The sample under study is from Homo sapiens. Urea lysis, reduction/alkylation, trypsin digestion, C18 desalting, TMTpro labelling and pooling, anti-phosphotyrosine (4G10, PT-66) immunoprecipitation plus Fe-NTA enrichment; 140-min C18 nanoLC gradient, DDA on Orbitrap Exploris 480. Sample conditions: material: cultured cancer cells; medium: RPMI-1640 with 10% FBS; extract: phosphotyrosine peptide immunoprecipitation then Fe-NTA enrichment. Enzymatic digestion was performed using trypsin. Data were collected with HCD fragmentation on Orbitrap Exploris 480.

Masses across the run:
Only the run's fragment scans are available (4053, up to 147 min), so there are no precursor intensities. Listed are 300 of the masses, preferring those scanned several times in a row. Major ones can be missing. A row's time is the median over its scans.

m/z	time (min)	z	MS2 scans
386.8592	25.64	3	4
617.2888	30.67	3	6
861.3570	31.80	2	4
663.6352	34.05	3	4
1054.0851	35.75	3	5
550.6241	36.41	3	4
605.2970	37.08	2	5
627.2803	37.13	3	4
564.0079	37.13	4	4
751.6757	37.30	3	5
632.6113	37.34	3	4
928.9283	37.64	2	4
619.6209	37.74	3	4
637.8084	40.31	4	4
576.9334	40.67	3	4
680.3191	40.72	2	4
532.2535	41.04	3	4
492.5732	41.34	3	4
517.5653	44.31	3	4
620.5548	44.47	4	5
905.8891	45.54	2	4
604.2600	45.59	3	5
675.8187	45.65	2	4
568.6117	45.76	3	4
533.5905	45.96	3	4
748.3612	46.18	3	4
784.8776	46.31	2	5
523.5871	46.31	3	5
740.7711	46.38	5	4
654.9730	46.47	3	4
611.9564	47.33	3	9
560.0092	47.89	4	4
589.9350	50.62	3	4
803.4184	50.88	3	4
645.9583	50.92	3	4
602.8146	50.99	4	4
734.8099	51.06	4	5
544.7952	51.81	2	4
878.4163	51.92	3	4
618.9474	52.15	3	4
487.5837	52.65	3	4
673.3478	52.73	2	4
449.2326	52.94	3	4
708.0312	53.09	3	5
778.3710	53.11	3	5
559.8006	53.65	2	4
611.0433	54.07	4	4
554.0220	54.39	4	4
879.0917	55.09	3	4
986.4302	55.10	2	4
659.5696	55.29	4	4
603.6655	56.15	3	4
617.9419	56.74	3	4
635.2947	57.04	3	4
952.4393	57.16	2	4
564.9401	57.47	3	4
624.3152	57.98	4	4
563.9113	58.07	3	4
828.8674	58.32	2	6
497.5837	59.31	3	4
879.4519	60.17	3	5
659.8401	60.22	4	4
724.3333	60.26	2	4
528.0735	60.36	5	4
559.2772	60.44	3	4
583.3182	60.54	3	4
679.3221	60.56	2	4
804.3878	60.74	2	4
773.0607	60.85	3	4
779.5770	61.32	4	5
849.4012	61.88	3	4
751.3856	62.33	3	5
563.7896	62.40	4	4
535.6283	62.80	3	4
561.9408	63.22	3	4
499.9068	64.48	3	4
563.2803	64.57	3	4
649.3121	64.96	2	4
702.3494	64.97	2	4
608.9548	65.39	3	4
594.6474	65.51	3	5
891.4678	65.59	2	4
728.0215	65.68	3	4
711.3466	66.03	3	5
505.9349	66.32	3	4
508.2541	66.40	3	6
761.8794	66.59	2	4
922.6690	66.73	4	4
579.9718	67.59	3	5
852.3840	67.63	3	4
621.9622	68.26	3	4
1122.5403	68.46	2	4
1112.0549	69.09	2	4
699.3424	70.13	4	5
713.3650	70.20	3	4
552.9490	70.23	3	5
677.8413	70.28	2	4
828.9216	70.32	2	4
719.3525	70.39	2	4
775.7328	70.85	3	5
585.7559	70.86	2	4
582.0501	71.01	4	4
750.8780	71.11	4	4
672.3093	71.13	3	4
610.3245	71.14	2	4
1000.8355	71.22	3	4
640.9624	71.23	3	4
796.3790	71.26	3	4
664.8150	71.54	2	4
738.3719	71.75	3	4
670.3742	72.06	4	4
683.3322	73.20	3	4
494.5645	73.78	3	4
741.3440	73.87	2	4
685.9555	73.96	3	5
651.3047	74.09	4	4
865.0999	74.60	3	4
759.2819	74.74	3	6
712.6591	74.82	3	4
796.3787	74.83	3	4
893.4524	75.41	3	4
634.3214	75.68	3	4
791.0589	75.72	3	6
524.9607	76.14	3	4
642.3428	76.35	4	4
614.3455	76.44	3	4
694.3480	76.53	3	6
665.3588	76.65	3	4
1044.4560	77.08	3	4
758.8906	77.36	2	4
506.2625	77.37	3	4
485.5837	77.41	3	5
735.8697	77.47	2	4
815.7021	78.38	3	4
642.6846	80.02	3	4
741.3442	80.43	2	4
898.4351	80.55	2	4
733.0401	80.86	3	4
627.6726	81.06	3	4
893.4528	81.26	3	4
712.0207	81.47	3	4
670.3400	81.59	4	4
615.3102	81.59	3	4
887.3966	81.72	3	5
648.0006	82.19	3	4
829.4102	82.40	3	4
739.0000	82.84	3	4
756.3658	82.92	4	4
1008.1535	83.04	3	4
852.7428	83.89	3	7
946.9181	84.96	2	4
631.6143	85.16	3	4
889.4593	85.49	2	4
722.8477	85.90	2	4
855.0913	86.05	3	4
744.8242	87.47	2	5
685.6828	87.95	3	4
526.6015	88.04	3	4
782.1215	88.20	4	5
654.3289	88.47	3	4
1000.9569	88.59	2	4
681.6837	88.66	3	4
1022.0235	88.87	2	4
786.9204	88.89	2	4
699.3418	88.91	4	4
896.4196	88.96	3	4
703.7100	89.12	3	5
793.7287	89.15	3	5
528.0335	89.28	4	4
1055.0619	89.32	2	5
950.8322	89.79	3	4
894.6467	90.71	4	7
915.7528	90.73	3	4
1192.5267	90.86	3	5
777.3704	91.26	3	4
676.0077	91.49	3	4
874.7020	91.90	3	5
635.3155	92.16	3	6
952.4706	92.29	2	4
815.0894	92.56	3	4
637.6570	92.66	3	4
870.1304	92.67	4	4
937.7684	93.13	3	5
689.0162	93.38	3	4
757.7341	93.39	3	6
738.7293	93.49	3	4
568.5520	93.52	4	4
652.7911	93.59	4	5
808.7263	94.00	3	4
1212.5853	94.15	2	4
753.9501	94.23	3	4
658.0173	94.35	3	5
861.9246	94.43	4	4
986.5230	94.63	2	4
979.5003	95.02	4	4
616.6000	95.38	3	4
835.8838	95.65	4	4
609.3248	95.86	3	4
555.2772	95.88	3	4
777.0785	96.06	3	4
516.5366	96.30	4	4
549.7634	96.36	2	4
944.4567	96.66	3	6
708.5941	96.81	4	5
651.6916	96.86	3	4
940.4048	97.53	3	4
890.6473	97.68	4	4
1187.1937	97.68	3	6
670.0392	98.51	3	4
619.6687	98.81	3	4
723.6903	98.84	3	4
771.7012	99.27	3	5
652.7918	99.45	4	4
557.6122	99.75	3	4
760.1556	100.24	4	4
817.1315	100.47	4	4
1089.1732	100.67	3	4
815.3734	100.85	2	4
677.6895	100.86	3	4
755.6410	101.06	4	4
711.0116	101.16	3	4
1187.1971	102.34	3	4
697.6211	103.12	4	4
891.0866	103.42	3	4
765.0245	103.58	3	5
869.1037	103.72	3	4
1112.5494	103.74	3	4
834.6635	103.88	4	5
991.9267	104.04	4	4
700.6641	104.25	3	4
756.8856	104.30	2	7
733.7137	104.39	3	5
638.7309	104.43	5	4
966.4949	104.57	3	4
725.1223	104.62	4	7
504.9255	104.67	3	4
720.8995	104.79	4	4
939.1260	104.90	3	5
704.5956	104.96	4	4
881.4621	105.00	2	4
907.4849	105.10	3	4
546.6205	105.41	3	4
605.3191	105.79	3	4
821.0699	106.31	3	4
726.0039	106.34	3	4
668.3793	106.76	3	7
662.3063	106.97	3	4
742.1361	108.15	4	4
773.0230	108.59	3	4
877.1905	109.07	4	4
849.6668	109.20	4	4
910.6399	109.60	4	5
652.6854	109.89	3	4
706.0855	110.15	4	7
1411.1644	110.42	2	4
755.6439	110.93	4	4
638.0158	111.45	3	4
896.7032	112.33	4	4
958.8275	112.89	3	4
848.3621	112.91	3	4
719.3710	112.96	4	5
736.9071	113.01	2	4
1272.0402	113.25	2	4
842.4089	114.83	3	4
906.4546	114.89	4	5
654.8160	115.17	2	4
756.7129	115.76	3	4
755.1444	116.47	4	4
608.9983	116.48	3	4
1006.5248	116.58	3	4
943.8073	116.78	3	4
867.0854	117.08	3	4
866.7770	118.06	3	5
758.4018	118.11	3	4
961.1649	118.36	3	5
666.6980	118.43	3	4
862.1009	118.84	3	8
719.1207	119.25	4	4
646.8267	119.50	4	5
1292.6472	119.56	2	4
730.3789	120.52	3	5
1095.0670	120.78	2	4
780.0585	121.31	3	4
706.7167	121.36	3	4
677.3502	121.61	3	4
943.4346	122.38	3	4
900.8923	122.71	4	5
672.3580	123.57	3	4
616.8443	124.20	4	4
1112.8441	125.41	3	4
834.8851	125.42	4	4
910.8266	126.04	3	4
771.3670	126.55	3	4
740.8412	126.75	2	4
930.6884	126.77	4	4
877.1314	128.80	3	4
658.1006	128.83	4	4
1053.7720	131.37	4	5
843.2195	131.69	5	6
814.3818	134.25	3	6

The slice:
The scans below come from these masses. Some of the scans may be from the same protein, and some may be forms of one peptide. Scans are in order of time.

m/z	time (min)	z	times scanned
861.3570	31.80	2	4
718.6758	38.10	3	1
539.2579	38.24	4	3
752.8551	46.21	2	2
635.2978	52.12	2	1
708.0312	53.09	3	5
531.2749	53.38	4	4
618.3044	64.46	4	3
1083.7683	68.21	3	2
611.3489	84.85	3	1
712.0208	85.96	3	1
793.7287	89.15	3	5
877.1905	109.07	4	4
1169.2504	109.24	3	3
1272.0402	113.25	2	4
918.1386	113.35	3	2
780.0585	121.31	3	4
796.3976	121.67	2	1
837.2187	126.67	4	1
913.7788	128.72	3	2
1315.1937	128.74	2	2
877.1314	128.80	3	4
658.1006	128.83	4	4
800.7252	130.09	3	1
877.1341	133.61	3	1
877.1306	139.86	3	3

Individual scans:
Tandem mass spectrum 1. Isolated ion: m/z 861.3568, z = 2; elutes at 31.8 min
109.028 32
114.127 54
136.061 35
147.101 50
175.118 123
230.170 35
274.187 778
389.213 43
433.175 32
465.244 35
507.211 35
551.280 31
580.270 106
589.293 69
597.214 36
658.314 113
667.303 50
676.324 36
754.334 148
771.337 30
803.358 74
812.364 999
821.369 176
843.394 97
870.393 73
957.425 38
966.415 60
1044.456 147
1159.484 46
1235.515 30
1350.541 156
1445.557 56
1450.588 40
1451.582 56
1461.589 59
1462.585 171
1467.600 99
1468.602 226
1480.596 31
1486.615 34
Peak labels: precursor-98^2 = 812.364 | y2 = 274.187 | b10-98 = 1350.541 | b4 = 754.334 | y10-98 = 1044.456 | y1 = 175.118 | y6-98 = 658.314 | b2 = 580.270 | y8-98 = 870.393 | y5 = 589.293 | b6 = 966.415 | b3 = 667.303 | y11-98 = 1159.484 | y3 = 389.213 | y9-98 = 957.425 | b1 = 465.244 | b9-98 = 1235.515
Possible peptides:
* [+304.2071]-C[+57.0215]DSSPDS[+79.9663]AEDVR (99%)
Source protein: Alpha-2-HS-glycoprotein (AHSG, P02765)

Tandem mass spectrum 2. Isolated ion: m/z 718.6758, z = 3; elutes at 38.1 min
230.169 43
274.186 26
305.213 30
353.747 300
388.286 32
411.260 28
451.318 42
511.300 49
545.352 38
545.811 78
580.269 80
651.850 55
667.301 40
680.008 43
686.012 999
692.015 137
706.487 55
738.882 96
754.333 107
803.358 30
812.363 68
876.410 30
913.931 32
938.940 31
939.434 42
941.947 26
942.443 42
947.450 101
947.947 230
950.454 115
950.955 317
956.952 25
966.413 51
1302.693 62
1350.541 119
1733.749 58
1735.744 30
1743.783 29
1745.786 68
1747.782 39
Against scan 1, the neutral mass is about 432.31 Da heavier. The peaks in common include scan 1's b2, b3, b4 and b6. Moved by the same mass: scan 1's y2 to 706.487 (y3 here).
Peak labels: precursor-98^3 = 686.012 | y3^2 = 353.747 | b10-98 = 1350.541 | b4 = 754.333 | y11-98^2 = 738.882 | b2 = 580.269 | y7-98^2 = 545.811 | y9-98 = 1302.693 | y3 = 706.487 | y9-98^2 = 651.850 | b6 = 966.413 | y6^2 = 511.300 | y1 = 451.318 | b3 = 667.301 | tag ion = 305.213 | b12-98^2 = 803.358 | y4^2 = 411.260
Possible peptides:
* [+304.2071]-C[+57.0215]DSSPDS[+79.9663]AEDVRK[+304.2071] (99%)
Source protein: Alpha-2-HS-glycoprotein (AHSG, P02765)

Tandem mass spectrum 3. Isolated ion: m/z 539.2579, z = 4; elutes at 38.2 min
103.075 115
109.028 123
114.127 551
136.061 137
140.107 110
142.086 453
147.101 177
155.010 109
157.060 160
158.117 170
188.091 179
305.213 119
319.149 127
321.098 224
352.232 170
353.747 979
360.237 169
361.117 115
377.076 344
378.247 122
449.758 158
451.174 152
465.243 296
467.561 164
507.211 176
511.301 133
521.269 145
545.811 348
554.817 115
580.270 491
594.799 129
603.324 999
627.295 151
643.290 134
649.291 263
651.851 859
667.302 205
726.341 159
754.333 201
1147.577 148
Same neutral mass as scan 2, at another charge and at about the same time. The peaks in common include that scan's b2, b3, b4, y3^2 and y6^2.
Peak labels: y8-98^2 = 603.324 | y3^2 = 353.747 | y9-98^2 = 651.851 | b2 = 580.270 | y7-98^2 = 545.811 | b1 = 465.243 | b3-18 = 649.291 | b3 = 667.302 | b4 = 754.333 | y9^3 = 467.561 | a4 = 726.341 | y6^2 = 511.301 | y7^2 = 594.799 | tag ion = 305.213
Possible peptides:
* [+304.2071]-C[+57.0215]DSSPDS[+79.9663]AEDVRK[+304.2071] (99%)
Source protein: Alpha-2-HS-glycoprotein (AHSG, P02765)

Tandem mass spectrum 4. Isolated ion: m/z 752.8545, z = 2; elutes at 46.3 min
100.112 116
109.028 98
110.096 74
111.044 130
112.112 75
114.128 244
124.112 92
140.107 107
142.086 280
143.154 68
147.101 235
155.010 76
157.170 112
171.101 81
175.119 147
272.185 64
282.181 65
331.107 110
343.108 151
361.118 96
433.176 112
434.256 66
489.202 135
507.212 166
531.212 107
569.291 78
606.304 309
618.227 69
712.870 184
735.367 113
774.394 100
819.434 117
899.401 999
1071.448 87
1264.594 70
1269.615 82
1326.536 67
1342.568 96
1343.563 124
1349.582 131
Peak labels: y7 = 899.401 | b3 = 606.304 | y1 = 175.119 | b5 = 774.394 | y9 = 1071.448 | y4 = 618.227 | b1 = 434.256 | internal-PAI = 282.181
Possible peptides:
* [+304.2071]-EGDPAIY[+79.9663]AER (99%)
Source protein: Testin (TES, Q9UGI8)

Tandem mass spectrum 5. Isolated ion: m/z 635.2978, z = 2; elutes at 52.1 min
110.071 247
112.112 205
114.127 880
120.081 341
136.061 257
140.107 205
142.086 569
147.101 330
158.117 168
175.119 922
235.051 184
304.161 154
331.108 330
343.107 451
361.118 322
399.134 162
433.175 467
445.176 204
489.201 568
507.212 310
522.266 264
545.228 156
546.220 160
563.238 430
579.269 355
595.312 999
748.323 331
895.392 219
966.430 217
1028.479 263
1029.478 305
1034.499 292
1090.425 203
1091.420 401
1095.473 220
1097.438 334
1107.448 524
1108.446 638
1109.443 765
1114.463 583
Peak labels: y1 = 175.119 | imm. F = 120.081 | b3 = 748.323 | y4 = 522.266 | b6 = 1095.473 | b4 = 895.392 | b5 = 966.430 | y2 = 304.161
Possible peptides:
* [+304.2071]-AY[+79.9663]EFAER (98%)
Source protein: Clathrin heavy chain 1 (CLTC, Q00610) (or a close relative)

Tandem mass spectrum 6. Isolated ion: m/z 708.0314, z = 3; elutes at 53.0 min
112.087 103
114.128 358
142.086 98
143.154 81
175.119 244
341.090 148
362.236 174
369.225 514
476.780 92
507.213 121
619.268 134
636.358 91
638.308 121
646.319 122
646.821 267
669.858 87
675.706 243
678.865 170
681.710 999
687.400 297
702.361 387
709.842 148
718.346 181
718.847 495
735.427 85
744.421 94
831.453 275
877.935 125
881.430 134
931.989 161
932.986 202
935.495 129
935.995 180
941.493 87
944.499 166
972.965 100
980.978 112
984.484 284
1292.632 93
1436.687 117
Peak labels: y3 = 369.225 | precursor-17^3 = 702.361 | b4 = 687.400 | b6 = 831.453 | y1 = 175.119 | y12^2 = 718.346 | b1 = 362.236 | y10^2 = 646.319 | imm. R-17 = 112.087 | b5 = 744.421 | y5-17 = 636.358 | y6-17 = 735.427
Possible peptides:
* [+304.2071]-GPLDGSPY[+79.9663]AQVQRPPR (90%)
Source protein: Tensin-2 (TNS2, Q63HR2)

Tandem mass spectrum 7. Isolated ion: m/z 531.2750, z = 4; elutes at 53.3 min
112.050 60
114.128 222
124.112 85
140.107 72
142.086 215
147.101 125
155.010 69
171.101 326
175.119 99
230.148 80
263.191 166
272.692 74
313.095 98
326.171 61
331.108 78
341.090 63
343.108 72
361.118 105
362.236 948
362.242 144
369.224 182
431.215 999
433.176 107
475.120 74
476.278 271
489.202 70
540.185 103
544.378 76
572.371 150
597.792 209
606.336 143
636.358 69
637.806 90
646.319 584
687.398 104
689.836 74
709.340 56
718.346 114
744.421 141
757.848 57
Same neutral mass as scan 6, at another charge and at about the same time. Recurring here: scan 6's b1, b4, b5, y1, y3, y10^2 and y12^2.
Peak labels: y10^3 = 431.215 | b1 = 362.236 | y10^2 = 646.319 | y8^2 = 476.278 | y9^2 = 597.792 | y3 = 369.224 | b3 = 572.371 | b5 = 744.421 | y12^2 = 718.346 | b4 = 687.398 | internal-PY[+79.9663]AQ = 540.185 | y1 = 175.119 | internal-PY[+79.9663]-28 = 313.095 | y10-17^2 = 637.806 | a3 = 544.378 | y11^2 = 689.836 | y5-17 = 636.358 | internal-PY[+79.9663] = 341.090 | internal-PLD = 326.171 | y12-18^2 = 709.340
Possible peptides:
* [+304.2071]-GPLDGSPY[+79.9663]AQVQRPPR (98%)
Source protein: Tensin-2 (TNS2, Q63HR2)

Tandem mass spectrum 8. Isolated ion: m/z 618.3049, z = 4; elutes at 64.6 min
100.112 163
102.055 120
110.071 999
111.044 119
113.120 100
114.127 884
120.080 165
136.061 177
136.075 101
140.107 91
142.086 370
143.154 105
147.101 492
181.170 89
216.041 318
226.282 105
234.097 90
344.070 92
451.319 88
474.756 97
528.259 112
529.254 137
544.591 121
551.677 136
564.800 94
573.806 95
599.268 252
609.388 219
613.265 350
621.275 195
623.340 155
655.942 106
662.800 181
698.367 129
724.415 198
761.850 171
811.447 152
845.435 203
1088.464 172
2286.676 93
Peak labels: imm. H = 110.071 | b6^2 = 613.265 | imm. Y(ph) = 216.041 | y3 = 609.388 | b4 = 845.435 | y4 = 724.415 | b12^3 = 621.275 | b7^2 = 662.800 | b5 = 1088.464 | b9^2 = 761.850 | imm. F = 120.080 | y9^2 = 623.340 | y5 = 811.447 | b3 = 698.367 | imm. E = 102.055 | imm. Y = 136.075 | y6^2 = 474.756 | y8^2 = 573.806 | y8-18^2 = 564.800 | y1 = 451.319
Possible peptides:
* [+304.2071]-YTEFY[+79.9663]HVPTHSDASK[+304.2071] (99%)
Source protein: PDZ and LIM domain protein 5 (PDLIM5, Q96HC4)

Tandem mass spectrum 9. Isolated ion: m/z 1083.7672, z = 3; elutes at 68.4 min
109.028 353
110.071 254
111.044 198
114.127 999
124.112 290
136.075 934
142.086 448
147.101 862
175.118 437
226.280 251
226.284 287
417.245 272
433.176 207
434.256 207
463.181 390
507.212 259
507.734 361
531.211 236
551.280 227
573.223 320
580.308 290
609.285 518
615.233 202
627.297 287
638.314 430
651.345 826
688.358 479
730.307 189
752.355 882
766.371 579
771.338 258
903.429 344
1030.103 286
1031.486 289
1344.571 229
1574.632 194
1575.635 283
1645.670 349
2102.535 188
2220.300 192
Peak labels: imm. Y = 136.075 | b4 = 752.355 | y5 = 651.345 | y6 = 766.371 | b4-64 = 688.358 | y1 = 175.118 | b3 = 638.314 | internal-PSYD = 463.181 | y8-17^2 = 507.734 | y14-98 = 1645.670 | y7 = 903.429 | y4 = 580.308 | y8 = 1031.486 | y13-98 isotope = 1575.635 | y3 = 417.245 | imm. H = 110.071 | b1 = 434.256 | y13-98 = 1574.632 | y12-98^2 = 730.307
Possible peptides:
* [+304.2071]-EGM[+15.9949]NPSYDEYADS[+79.9663]DEDQHDAYLER (90%)
Source protein: FACT complex subunit SSRP1 (SSRP1, Q08945)

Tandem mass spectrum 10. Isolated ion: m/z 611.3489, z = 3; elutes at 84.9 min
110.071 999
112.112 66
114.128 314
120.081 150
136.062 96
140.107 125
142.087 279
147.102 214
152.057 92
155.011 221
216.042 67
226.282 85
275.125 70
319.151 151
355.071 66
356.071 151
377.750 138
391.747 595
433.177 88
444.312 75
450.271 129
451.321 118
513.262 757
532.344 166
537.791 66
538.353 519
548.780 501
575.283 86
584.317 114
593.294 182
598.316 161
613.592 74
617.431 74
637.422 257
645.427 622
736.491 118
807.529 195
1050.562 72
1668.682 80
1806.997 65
Peak labels: imm. H = 110.071 | b5^2 = 513.262 | b3 = 645.427 | b4^2 = 391.747 | y2 = 538.353 | b6^2 = 548.780 | y3 = 637.422 | y5 = 807.529 | b2 = 532.344 | b7^2 = 598.316 | y4 = 736.491 | y1 = 451.321 | a3 = 617.431 | y6 = 1050.562 | imm. Y(ph) = 216.042
Possible peptides:
* [+304.2071]-LNLHY[+79.9663]AVVSK[+304.2071] (99%)
Source protein: Glutamine--tRNA ligase (QARS1, P47897)

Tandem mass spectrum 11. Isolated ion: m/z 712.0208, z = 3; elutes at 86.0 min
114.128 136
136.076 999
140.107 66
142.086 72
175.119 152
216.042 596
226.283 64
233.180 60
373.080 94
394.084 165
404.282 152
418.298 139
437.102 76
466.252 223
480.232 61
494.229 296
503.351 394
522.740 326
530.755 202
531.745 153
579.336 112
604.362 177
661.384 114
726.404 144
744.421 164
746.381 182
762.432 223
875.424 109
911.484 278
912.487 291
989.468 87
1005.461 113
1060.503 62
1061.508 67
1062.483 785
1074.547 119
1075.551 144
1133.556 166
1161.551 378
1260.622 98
Peak labels: imm. Y = 136.076 | imm. Y(ph) = 216.042 | b2 = 503.351 | y8 isotope = 912.487 | y8 = 911.484 | y4 = 466.252 | b3 = 746.381 | y1 = 175.119 | b1 = 404.282 | y9 isotope = 1075.551 | y6 = 726.404 | y9 = 1074.547 | y5 = 579.336 | b4 = 875.424 | b5 = 989.468 | b6 isotope = 1061.508 | b6 = 1060.503
Possible peptides:
* [+304.2071]-VVY[+79.9663]ENAYGQFIGPHR (99%)
Source protein: Thioredoxin reductase 1, cytoplasmic (TXNRD1, Q16881)

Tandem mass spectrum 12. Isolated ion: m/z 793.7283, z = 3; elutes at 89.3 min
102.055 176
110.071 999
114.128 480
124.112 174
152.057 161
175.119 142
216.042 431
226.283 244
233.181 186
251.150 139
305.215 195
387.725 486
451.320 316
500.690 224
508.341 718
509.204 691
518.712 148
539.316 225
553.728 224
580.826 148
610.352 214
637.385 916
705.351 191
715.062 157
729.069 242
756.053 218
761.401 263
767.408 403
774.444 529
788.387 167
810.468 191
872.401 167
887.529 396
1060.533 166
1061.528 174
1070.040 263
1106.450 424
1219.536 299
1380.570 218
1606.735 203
Peak labels: imm. H = 110.071 | y3 = 637.385 | y2 = 508.341 | y4 = 774.444 | y4^2 = 387.725 | imm. Y(ph) = 216.042 | b7 = 1106.450 | y5 = 887.529 | y1 = 451.320 | b8 = 1219.536 | tag ion = 305.215 | b4 = 705.351 | imm. E = 102.055 | y7^2 = 580.826 | internal-LH = 251.150
Possible peptides:
* [+304.2071]-DNNGSY[+79.9663]ALC[+57.0215]LLHEGK[+304.2071] (98%)
Source protein: Tyrosine-protein kinase SYK (SYK, P43405)

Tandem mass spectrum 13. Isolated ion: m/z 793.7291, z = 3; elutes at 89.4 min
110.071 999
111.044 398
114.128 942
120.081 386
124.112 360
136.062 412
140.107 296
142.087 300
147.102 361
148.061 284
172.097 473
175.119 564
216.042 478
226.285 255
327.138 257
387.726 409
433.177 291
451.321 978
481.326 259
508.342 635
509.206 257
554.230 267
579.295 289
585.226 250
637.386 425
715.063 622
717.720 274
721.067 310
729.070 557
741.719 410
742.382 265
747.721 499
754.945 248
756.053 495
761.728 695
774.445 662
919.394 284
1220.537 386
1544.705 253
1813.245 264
The same precursor as scan 12 and at about the same time. Shared peaks include that scan's y1, y2, y3, y4 and y4^2.
Peak labels: imm. H = 110.071 | y1 = 451.321 | y4 = 774.445 | y2 = 508.342 | imm. Y(ph) = 216.042 | y3 = 637.386 | y4^2 = 387.726
Possible peptides:
* [+304.2071]-DNNGSY[+79.9663]ALC[+57.0215]LLHEGK[+304.2071] (85%)
* something else (15%)
Source protein: Tyrosine-protein kinase SYK (SYK, P43405)

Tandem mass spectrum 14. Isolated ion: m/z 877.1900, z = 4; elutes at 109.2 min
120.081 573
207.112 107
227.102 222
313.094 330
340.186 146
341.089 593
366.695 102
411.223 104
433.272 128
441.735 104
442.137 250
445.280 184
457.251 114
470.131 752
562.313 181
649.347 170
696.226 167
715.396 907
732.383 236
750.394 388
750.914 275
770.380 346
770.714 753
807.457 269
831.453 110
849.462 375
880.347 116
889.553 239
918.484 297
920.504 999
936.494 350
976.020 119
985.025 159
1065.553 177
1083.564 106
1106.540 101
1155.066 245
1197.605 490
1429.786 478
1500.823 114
Peak labels: y14^2 = 920.504 | y10^2 = 715.396 | y17^3 isotope = 770.714 | internal-PY[+79.9663]E = 470.131 | internal-PY[+79.9663] = 341.089 | imm. F = 120.081 | b8 = 1197.605 | y10 = 1429.786 | b4 = 750.394 | b5 = 849.462 | b6 = 936.494 | y17^3 = 770.380 | internal-PY[+79.9663]-28 = 313.094 | b6-18 = 918.484 | y11^2 = 750.914 | y12^2 = 807.457 | y17^2 = 1155.066 | y5 = 889.553 | b4-18 = 732.383 | internal-EP = 227.102 | y5^2 = 445.280 | b2 = 562.313 | b7-18 = 1065.553 | b3 = 649.347 | internal-PY[+79.9663]EPE = 696.226 | y15^2 = 985.025 | internal-PEL = 340.186 | b1 = 433.272 | y15-18^2 = 976.020 | y4 = 457.251 | y11 = 1500.823 | b5-18 = 831.453 | b7 = 1083.564 | internal-PELA = 411.223 | y16^2 = 1106.540
Possible peptides:
* [+304.2071]-QESTVSFNPY[+79.9663]EPELAPWAADK[+304.2071]GPQR (99%)
Source protein: Tyrosine-protein kinase SYK (SYK, P43405)

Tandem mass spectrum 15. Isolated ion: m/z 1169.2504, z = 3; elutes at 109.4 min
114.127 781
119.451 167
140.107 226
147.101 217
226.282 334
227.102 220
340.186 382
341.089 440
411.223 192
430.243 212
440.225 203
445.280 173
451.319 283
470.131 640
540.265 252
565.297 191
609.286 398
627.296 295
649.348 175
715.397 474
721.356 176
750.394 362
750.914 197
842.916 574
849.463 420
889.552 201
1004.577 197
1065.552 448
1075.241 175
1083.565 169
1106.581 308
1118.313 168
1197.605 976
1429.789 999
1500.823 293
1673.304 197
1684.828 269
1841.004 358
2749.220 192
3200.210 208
The same neutral mass as scan 14, in a different charge state and at about the same time. Recurring here: scan 14's b7, b8, y5, y5^2, y10, y10^2, y11 and y11^2.
Peak labels: y10 = 1429.789 | b8 = 1197.605 | internal-PY[+79.9663]E = 470.131 | y10^2 = 715.397 | b7-18 = 1065.552 | internal-PY[+79.9663] = 341.089 | b5 = 849.463 | internal-PEL = 340.186 | b4 = 750.394 | y11 = 1500.823 | internal-EP = 227.102 | y4-17 = 440.225 | y5 = 889.552 | y6 = 1004.577 | y11^2 = 750.914 | internal-PELA = 411.223 | b3 = 649.348 | y5^2 = 445.280 | b7 = 1083.565
Possible peptides:
* [+304.2071]-QESTVSFNPY[+79.9663]EPELAPWAADK[+304.2071]GPQR (90%)
Source protein: Tyrosine-protein kinase SYK (SYK, P43405)

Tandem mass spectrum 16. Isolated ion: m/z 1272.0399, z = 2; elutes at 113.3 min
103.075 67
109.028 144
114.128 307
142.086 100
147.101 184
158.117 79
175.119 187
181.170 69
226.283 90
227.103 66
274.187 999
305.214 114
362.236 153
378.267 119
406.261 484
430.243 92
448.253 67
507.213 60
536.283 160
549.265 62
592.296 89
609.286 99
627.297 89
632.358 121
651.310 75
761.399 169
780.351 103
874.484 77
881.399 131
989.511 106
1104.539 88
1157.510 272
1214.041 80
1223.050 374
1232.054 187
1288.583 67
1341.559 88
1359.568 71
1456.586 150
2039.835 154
Peak labels: y2 = 274.187 | b1 = 406.261 | precursor-98^2 = 1223.050 | y9 = 1157.510 | y1 = 175.119 | b4 = 761.399 | y4 = 536.283 | y17-98 = 2039.835 | y12-98 = 1456.586 | y7 = 881.399 | b3 = 632.358 | a1 = 378.267 | tag ion = 305.214 | b6 = 989.511 | y6 = 780.351 | y11-98 = 1341.559 | b7 = 1104.539 | b5 = 874.484 | y5 = 651.310 | b9-98 = 1288.583 | internal-PE = 227.103
Possible peptides:
* [+304.2071]-TPEELDDS[+79.9663]DFETEDFDVR (99%)
Source protein: Catenin alpha-1 (CTNNA1, P35221)

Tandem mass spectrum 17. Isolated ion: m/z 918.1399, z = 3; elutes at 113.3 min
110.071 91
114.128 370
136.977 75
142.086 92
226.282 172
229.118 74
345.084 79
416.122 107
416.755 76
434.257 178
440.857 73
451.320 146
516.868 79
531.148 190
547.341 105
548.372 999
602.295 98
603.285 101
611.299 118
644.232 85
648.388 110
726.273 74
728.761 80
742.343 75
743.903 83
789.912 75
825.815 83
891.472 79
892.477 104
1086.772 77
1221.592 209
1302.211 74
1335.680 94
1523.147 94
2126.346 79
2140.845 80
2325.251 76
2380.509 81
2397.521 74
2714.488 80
Peak labels: y2 = 548.372 | b8 = 1221.592 | internal-TY[+79.9663]AD = 531.148 | b1 = 434.257 | y1 = 451.320 | b3 = 648.388 | internal-TY[+79.9663]A = 416.122 | b2 = 547.341 | b5 = 891.472
Possible peptides:
* [+304.2071]-EITQDTNDITY[+79.9663]ADLNLPK[+304.2071] (85%)
* something else (15%)
Source protein: Tyrosine-protein phosphatase non-receptor type substrate 1 (SIRPA, P78324)

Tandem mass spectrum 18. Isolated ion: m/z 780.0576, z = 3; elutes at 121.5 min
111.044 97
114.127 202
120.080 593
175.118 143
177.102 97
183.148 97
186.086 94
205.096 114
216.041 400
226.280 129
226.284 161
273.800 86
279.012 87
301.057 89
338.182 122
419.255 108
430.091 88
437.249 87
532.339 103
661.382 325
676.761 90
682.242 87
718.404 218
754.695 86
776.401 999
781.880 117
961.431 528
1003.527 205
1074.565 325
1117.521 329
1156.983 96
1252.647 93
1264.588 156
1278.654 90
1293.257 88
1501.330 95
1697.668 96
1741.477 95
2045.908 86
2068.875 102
Peak labels: y6 = 776.401 | imm. F = 120.080 | b5 = 961.431 | imm. Y(ph) = 216.041 | b7 = 1117.521 | y9 = 1074.565 | b3 = 661.382 | b4 = 718.404 | y8 = 1003.527 | b8 = 1264.588 | y1 = 175.118 | y2 = 338.182 | internal-GF = 205.096 | b1 = 419.255 | b2 = 532.339 | internal-GF-28 = 177.102 | internal-AN = 186.086 | y11 = 1278.654 | internal-GY[+79.9663] = 301.057 | y3 = 437.249
Possible peptides:
* [+304.2071]-NLEGY[+79.9663]VGFANLPNQVYR (99%)
Source protein: Septin-7 (SEPTIN7, Q16181)

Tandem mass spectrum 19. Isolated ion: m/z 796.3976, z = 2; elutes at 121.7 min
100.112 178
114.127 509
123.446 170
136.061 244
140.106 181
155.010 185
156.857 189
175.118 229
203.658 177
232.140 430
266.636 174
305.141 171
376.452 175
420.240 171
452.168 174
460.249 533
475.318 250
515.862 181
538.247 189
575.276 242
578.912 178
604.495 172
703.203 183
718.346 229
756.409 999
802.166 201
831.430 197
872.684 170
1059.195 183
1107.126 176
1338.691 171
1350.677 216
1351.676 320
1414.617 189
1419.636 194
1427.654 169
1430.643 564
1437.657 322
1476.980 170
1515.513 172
Peak labels: y4 = 460.249 | y2 = 232.140 | b2 = 475.318 | y5 = 575.276 | b3 = 718.346 | y1 = 175.118 | b4 = 831.430
Possible peptides:
* [+304.2071]-GIY[+79.9663]LWDVEGR (99%)
Source protein: Ornithine aminotransferase, mitochondrial (OAT, P04181)

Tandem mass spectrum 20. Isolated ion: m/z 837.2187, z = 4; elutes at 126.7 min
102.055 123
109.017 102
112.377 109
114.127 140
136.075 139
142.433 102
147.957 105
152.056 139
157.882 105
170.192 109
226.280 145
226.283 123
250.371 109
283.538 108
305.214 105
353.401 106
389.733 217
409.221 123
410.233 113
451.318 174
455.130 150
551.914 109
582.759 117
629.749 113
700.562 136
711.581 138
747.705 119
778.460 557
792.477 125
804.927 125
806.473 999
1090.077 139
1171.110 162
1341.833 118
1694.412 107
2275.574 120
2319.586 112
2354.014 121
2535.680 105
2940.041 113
Peak labels: b9^2 = 806.473 | y4 = 778.460 | y4^2 = 389.733 | y1 = 451.318 | internal-PNY[+79.9663] = 455.130 | imm. Y = 136.075 | b13^2 = 1090.077 | imm. E = 102.055 | tag ion = 305.214
Possible peptides:
* [+304.2071]-SLTETELTK[+304.2071]PNY[+79.9663]LYLLPTEK[+304.2071] (50%)
* [+304.2071]-SLTETELTK[+304.2071]PNYLY[+79.9663]LLPTEK[+304.2071] (5%)
* something else (45%)
The doubt is over which residue is modified.
Source protein: Oncostatin-M-specific receptor subunit beta (OSMR, Q99650), if the peptide is right

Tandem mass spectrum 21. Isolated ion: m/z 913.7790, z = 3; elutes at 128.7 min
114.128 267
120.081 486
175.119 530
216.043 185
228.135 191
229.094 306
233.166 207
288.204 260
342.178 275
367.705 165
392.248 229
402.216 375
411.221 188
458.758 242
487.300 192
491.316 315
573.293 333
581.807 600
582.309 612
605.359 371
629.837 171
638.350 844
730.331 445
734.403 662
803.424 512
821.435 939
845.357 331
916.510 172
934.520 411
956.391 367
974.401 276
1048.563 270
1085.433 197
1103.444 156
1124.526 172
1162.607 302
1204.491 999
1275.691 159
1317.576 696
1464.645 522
Peak labels: y9 = 1204.491 | b5 = 821.435 | y10 = 1317.576 | b4 = 734.403 | y1 = 175.119 | y11 = 1464.645 | b5-18 = 803.424 | imm. F = 120.081 | y5 = 730.331 | b6 = 934.520 | b3 = 605.359 | y7-18 = 956.391 | y6 = 845.357 | b2 = 491.316 | internal-NN = 229.094 | b8 = 1162.607 | y7 = 974.401 | internal-LNN = 342.178 | b7 = 1048.563 | y2 = 288.204 | b1 = 392.248 | y8-18 = 1085.433 | y4 = 487.300 | internal-LN = 228.135 | imm. Y(ph) = 216.043 | b6-18 = 916.510 | b9 = 1275.691 | y8 = 1103.444
Possible peptides:
* [+304.2071]-SVNESLNNLFITEEDY[+79.9663]QALR (99%)
Source protein: Clathrin heavy chain 1 (CLTC, Q00610)

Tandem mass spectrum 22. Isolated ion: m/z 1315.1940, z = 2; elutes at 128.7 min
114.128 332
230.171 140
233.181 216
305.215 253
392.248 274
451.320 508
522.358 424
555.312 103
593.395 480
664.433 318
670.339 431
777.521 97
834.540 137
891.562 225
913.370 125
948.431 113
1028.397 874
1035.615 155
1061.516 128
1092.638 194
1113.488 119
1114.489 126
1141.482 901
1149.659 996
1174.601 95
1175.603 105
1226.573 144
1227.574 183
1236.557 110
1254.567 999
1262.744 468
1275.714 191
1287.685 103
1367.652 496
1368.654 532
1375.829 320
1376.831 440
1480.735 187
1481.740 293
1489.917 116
Peak labels: b7 = 1254.567 | y11 = 1149.659 | b6 = 1141.482 | b5 = 1028.397 | b8 isotope = 1368.654 | y1 = 451.320 | b8 = 1367.652 | y3 = 593.395 | y12 = 1262.744 | y13 isotope = 1376.831 | b3 = 670.339 | y2 = 522.358 | y13 = 1375.829 | y4 = 664.433 | b9 isotope = 1481.740 | b1 = 392.248 | tag ion = 305.215 | y7 = 891.562 | y10 = 1092.638 | b9 = 1480.735 | a7 isotope = 1227.574 | y9 = 1035.615 | a7 = 1226.573 | y6 = 834.540 | a6 isotope = 1114.489 | b4 = 913.370 | a6 = 1113.488 | b7-18 = 1236.557 | b2 = 555.312 | y5 = 777.521
Possible peptides:
* [+304.2071]-SYDY[+79.9663]DLIIIGGGSGGLAAAK[+304.2071] (99%)
Source protein: Thioredoxin reductase 1, cytoplasmic (TXNRD1, Q16881)

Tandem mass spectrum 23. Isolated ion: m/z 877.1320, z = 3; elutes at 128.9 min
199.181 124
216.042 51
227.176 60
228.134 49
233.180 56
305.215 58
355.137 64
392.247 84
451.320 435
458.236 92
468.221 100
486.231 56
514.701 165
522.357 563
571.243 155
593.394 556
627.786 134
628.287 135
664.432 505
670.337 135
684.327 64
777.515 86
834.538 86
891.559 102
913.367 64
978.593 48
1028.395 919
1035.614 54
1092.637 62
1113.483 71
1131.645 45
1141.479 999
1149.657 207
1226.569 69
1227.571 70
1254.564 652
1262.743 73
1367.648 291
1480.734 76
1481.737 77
The same neutral mass as scan 22, in a different charge state and at about the same time. Recurring here: that scan's y4, y5, y6, y7, y9, y10, y11 and y12.
Peak labels: b6 = 1141.479 | b5 = 1028.395 | b7 = 1254.564 | y2 = 522.357 | y3 = 593.394 | y4 = 664.432 | y1 = 451.320 | b8 = 1367.648 | y11 = 1149.657 | b3 = 670.337 | internal-LI-28 = 199.181 | y7 = 891.559 | y5 = 777.515 | y6 = 834.538 | b1 = 392.247 | b9 isotope = 1481.737 | b9 = 1480.734 | y12 = 1262.743 | a6 = 1113.483 | a7 isotope = 1227.571 | a7 = 1226.569 | b4 = 913.367 | y10 = 1092.637 | internal-LI = 227.176 | tag ion = 305.215 | y9 = 1035.614 | imm. Y(ph) = 216.042 | internal-IGG = 228.134 | y8 = 978.593 | y11-18 = 1131.645
Possible peptides:
* [+304.2071]-SYDY[+79.9663]DLIIIGGGSGGLAAAK[+304.2071] (95%)
* [+304.2071]-SY[+79.9663]DYDLIIIGGGSGGLAAAK[+304.2071] (5%)
The doubt is over which residue is modified.
Source protein: Thioredoxin reductase 1, cytoplasmic (TXNRD1, Q16881)

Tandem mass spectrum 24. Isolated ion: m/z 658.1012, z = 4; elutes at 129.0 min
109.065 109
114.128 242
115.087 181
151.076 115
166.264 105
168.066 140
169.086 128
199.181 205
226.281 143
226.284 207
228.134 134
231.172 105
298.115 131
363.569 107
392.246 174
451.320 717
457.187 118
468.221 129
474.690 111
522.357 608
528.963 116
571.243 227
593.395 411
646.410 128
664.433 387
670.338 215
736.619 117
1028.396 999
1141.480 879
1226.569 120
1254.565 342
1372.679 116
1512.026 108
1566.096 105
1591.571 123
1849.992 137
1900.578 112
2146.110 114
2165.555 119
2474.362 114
The same neutral mass as scan 23, in a different charge state and at about the same time. Shared peaks include that scan's b3, b5, b6, b7, y1, y2, y3 and y4.
Peak labels: b5 = 1028.396 | b6 = 1141.480 | y1 = 451.320 | y2 = 522.357 | y3 = 593.395 | y4 = 664.433 | b7 = 1254.565 | b3 = 670.338 | b1 = 392.246 | internal-IGG = 228.134 | a7 = 1226.569
Possible peptides:
* [+304.2071]-SYDY[+79.9663]DLIIIGGGSGGLAAAK[+304.2071] (90%)
Source protein: Thioredoxin reductase 1, cytoplasmic (TXNRD1, Q16881)

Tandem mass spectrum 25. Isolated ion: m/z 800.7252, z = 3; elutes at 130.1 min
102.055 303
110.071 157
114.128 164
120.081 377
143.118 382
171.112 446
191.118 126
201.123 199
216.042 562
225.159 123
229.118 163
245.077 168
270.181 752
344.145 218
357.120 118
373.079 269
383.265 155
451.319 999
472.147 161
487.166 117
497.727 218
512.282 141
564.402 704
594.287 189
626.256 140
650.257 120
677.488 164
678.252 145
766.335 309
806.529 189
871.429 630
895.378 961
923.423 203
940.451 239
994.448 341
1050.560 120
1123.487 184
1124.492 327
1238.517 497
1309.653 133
Peak labels: y1 = 451.319 | b5 = 895.378 | y2 = 564.402 | imm. Y(ph) = 216.042 | b8 = 1238.517 | b6 = 994.448 | b4 = 766.335 | imm. E = 102.055 | internal-DEV = 344.145 | b2 = 594.287 | y4 = 806.529 | b7 = 1123.487 | y3 = 677.488 | internal-DLY[+79.9663] = 472.147
Possible peptides:
* [+304.2071]-C[+57.0215]EGDEVEDLY[+79.9663]ELLK[+304.2071] (99%)
Source protein: Diphthine--ammonia ligase (DPH6, Q7L8W6)

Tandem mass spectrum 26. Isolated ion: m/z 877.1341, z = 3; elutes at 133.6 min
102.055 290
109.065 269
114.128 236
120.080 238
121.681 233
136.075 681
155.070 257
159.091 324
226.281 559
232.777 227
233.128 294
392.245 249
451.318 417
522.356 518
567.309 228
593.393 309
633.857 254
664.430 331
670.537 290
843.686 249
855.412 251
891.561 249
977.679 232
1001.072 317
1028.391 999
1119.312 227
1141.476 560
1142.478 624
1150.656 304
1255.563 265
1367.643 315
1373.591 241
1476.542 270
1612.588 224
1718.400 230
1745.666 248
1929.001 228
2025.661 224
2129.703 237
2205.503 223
The same neutral mass as scan 24, at another charge, but 5 min later. Shared peaks include scan 24's b1, b5, b6, y1, y2, y3 and y4.
Peak labels: b5 = 1028.391 | imm. Y = 136.075 | b6 isotope = 1142.478 | b6 = 1141.476 | y2 = 522.356 | y1 = 451.318 | y4 = 664.430 | b8 = 1367.643 | y3 = 593.393 | b1 = 392.245 | y7 = 891.561
Possible peptides:
* [+304.2071]-SYDY[+79.9663]DLIIIGGGSGGLAAAK[+304.2071] (55%)
* [+304.2071]-SY[+79.9663]DYDLIIIGGGSGGLAAAK[+304.2071] (35%)
The doubt is over which residue is modified.
Source protein: Thioredoxin reductase 1, cytoplasmic (TXNRD1, Q16881)

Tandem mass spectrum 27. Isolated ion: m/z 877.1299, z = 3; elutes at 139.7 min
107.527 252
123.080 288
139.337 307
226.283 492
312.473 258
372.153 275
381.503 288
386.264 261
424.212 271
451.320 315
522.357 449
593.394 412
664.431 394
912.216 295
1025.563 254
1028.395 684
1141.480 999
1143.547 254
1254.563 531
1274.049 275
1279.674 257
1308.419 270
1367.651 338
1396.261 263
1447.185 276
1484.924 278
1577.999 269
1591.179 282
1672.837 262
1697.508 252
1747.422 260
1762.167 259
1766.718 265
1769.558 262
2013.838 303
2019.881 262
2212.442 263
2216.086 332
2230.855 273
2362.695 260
The same neutral mass as scan 22, in a different charge state, but 11 min later. A modification may sit on another residue here, which would move the fragments between the two sites. Shared peaks include that scan's b5, b6, b7, b8, y1, y2, y3 and y4.
Peak labels: b6 = 1141.480 | b5 = 1028.395 | b7 = 1254.563 | y2 = 522.357 | y3 = 593.394 | y4 = 664.431 | b8 = 1367.651 | y1 = 451.320
Possible peptides:
* [+304.2071]-SY[+79.9663]DYDLIIIGGGSGGLAAAK[+304.2071] (50%)
* [+304.2071]-SYDY[+79.9663]DLIIIGGGSGGLAAAK[+304.2071] (40%)
The doubt is over which residue is modified.
Source protein: Thioredoxin reductase 1, cytoplasmic (TXNRD1, Q16881)

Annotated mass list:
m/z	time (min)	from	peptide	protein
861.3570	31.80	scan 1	[+304.2071]-C[+57.0215]DSSPDS[+79.9663]AEDVR	AHSG
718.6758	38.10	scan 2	[+304.2071]-C[+57.0215]DSSPDS[+79.9663]AEDVRK[+304.2071]	AHSG
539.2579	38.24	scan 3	[+304.2071]-C[+57.0215]DSSPDS[+79.9663]AEDVRK[+304.2071]	AHSG
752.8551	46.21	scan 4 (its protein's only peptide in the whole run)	[+304.2071]-EGDPAIY[+79.9663]AER	TES (rests on one peptide)
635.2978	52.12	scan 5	[+304.2071]-AY[+79.9663]EFAER	CLTC (or a close relative)
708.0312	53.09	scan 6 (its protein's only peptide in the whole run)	[+304.2071]-GPLDGSPY[+79.9663]AQVQRPPR	TNS2 (rests on one peptide)
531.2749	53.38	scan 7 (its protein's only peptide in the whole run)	[+304.2071]-GPLDGSPY[+79.9663]AQVQRPPR	TNS2 (rests on one peptide)
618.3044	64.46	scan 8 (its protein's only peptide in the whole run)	[+304.2071]-YTEFY[+79.9663]HVPTHSDASK[+304.2071]	PDLIM5 (rests on one peptide)
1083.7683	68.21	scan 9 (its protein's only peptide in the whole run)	[+304.2071]-EGM[+15.9949]NPSYDEYADS[+79.9663]DEDQHDAYLER	SSRP1 (rests on one peptide)
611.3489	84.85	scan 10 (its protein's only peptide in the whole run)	[+304.2071]-LNLHY[+79.9663]AVVSK[+304.2071]	QARS1 (rests on one peptide)
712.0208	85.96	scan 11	[+304.2071]-VVY[+79.9663]ENAYGQFIGPHR	TXNRD1
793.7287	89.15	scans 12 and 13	[+304.2071]-DNNGSY[+79.9663]ALC[+57.0215]LLHEGK[+304.2071]	SYK
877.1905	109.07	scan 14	[+304.2071]-QESTVSFNPY[+79.9663]EPELAPWAADK[+304.2071]GPQR	SYK
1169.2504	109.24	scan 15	[+304.2071]-QESTVSFNPY[+79.9663]EPELAPWAADK[+304.2071]GPQR	SYK
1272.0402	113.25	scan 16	[+304.2071]-TPEELDDS[+79.9663]DFETEDFDVR	CTNNA1
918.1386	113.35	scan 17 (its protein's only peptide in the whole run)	[+304.2071]-EITQDTNDITY[+79.9663]ADLNLPK[+304.2071]	SIRPA (rests on one peptide)
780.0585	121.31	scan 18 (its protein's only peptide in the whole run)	[+304.2071]-NLEGY[+79.9663]VGFANLPNQVYR	SEPTIN7 (rests on one peptide)
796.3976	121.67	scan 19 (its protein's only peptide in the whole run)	[+304.2071]-GIY[+79.9663]LWDVEGR	OAT (rests on one peptide)
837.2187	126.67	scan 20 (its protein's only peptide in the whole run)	[+304.2071]-SLTETELTK[+304.2071]PNY[+79.9663]LYLLPTEK[+304.2071] (uncertain)	OSMR, if the peptide is right (rests on one peptide)
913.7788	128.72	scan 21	[+304.2071]-SVNESLNNLFITEEDY[+79.9663]QALR	CLTC
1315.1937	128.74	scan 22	[+304.2071]-SYDY[+79.9663]DLIIIGGGSGGLAAAK[+304.2071]	TXNRD1
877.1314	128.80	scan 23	[+304.2071]-SYDY[+79.9663]DLIIIGGGSGGLAAAK[+304.2071] (site uncertain)	TXNRD1
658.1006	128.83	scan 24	[+304.2071]-SYDY[+79.9663]DLIIIGGGSGGLAAAK[+304.2071]	TXNRD1
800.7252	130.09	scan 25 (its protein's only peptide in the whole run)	[+304.2071]-C[+57.0215]EGDEVEDLY[+79.9663]ELLK[+304.2071]	DPH6 (rests on one peptide)
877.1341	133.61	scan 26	[+304.2071]-SYDY[+79.9663]DLIIIGGGSGGLAAAK[+304.2071] (site uncertain)	TXNRD1
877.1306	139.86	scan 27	[+304.2071]-SY[+79.9663]DYDLIIIGGGSGGLAAAK[+304.2071] (site uncertain)	TXNRD1

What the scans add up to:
- Scans 1, 2 and 3: 2 peptides of Alpha-2-HS-glycoprotein (AHSG, P02765). These scans cover residues 132-144 of its 367 residues.
- Scans 5 and 21: 2 peptides of Clathrin heavy chain 1 (CLTC, Q00610). These scans cover residues 1095-1101 and 1462-1481 of its 1675 residues. 1 of the peptides could also come from a close relative.
- Scans 11, 22, 23, 24, 26 and 27: 2 peptides of Thioredoxin reductase 1, cytoplasmic (TXNRD1, Q16881). These scans cover residues 160-179 and 275-289 of its 649 residues.
- Scans 12, 13, 14 and 15: 2 peptides of Tyrosine-protein kinase SYK (SYK, P43405). These scans cover residues 198-212 and 314-338 of its 635 residues.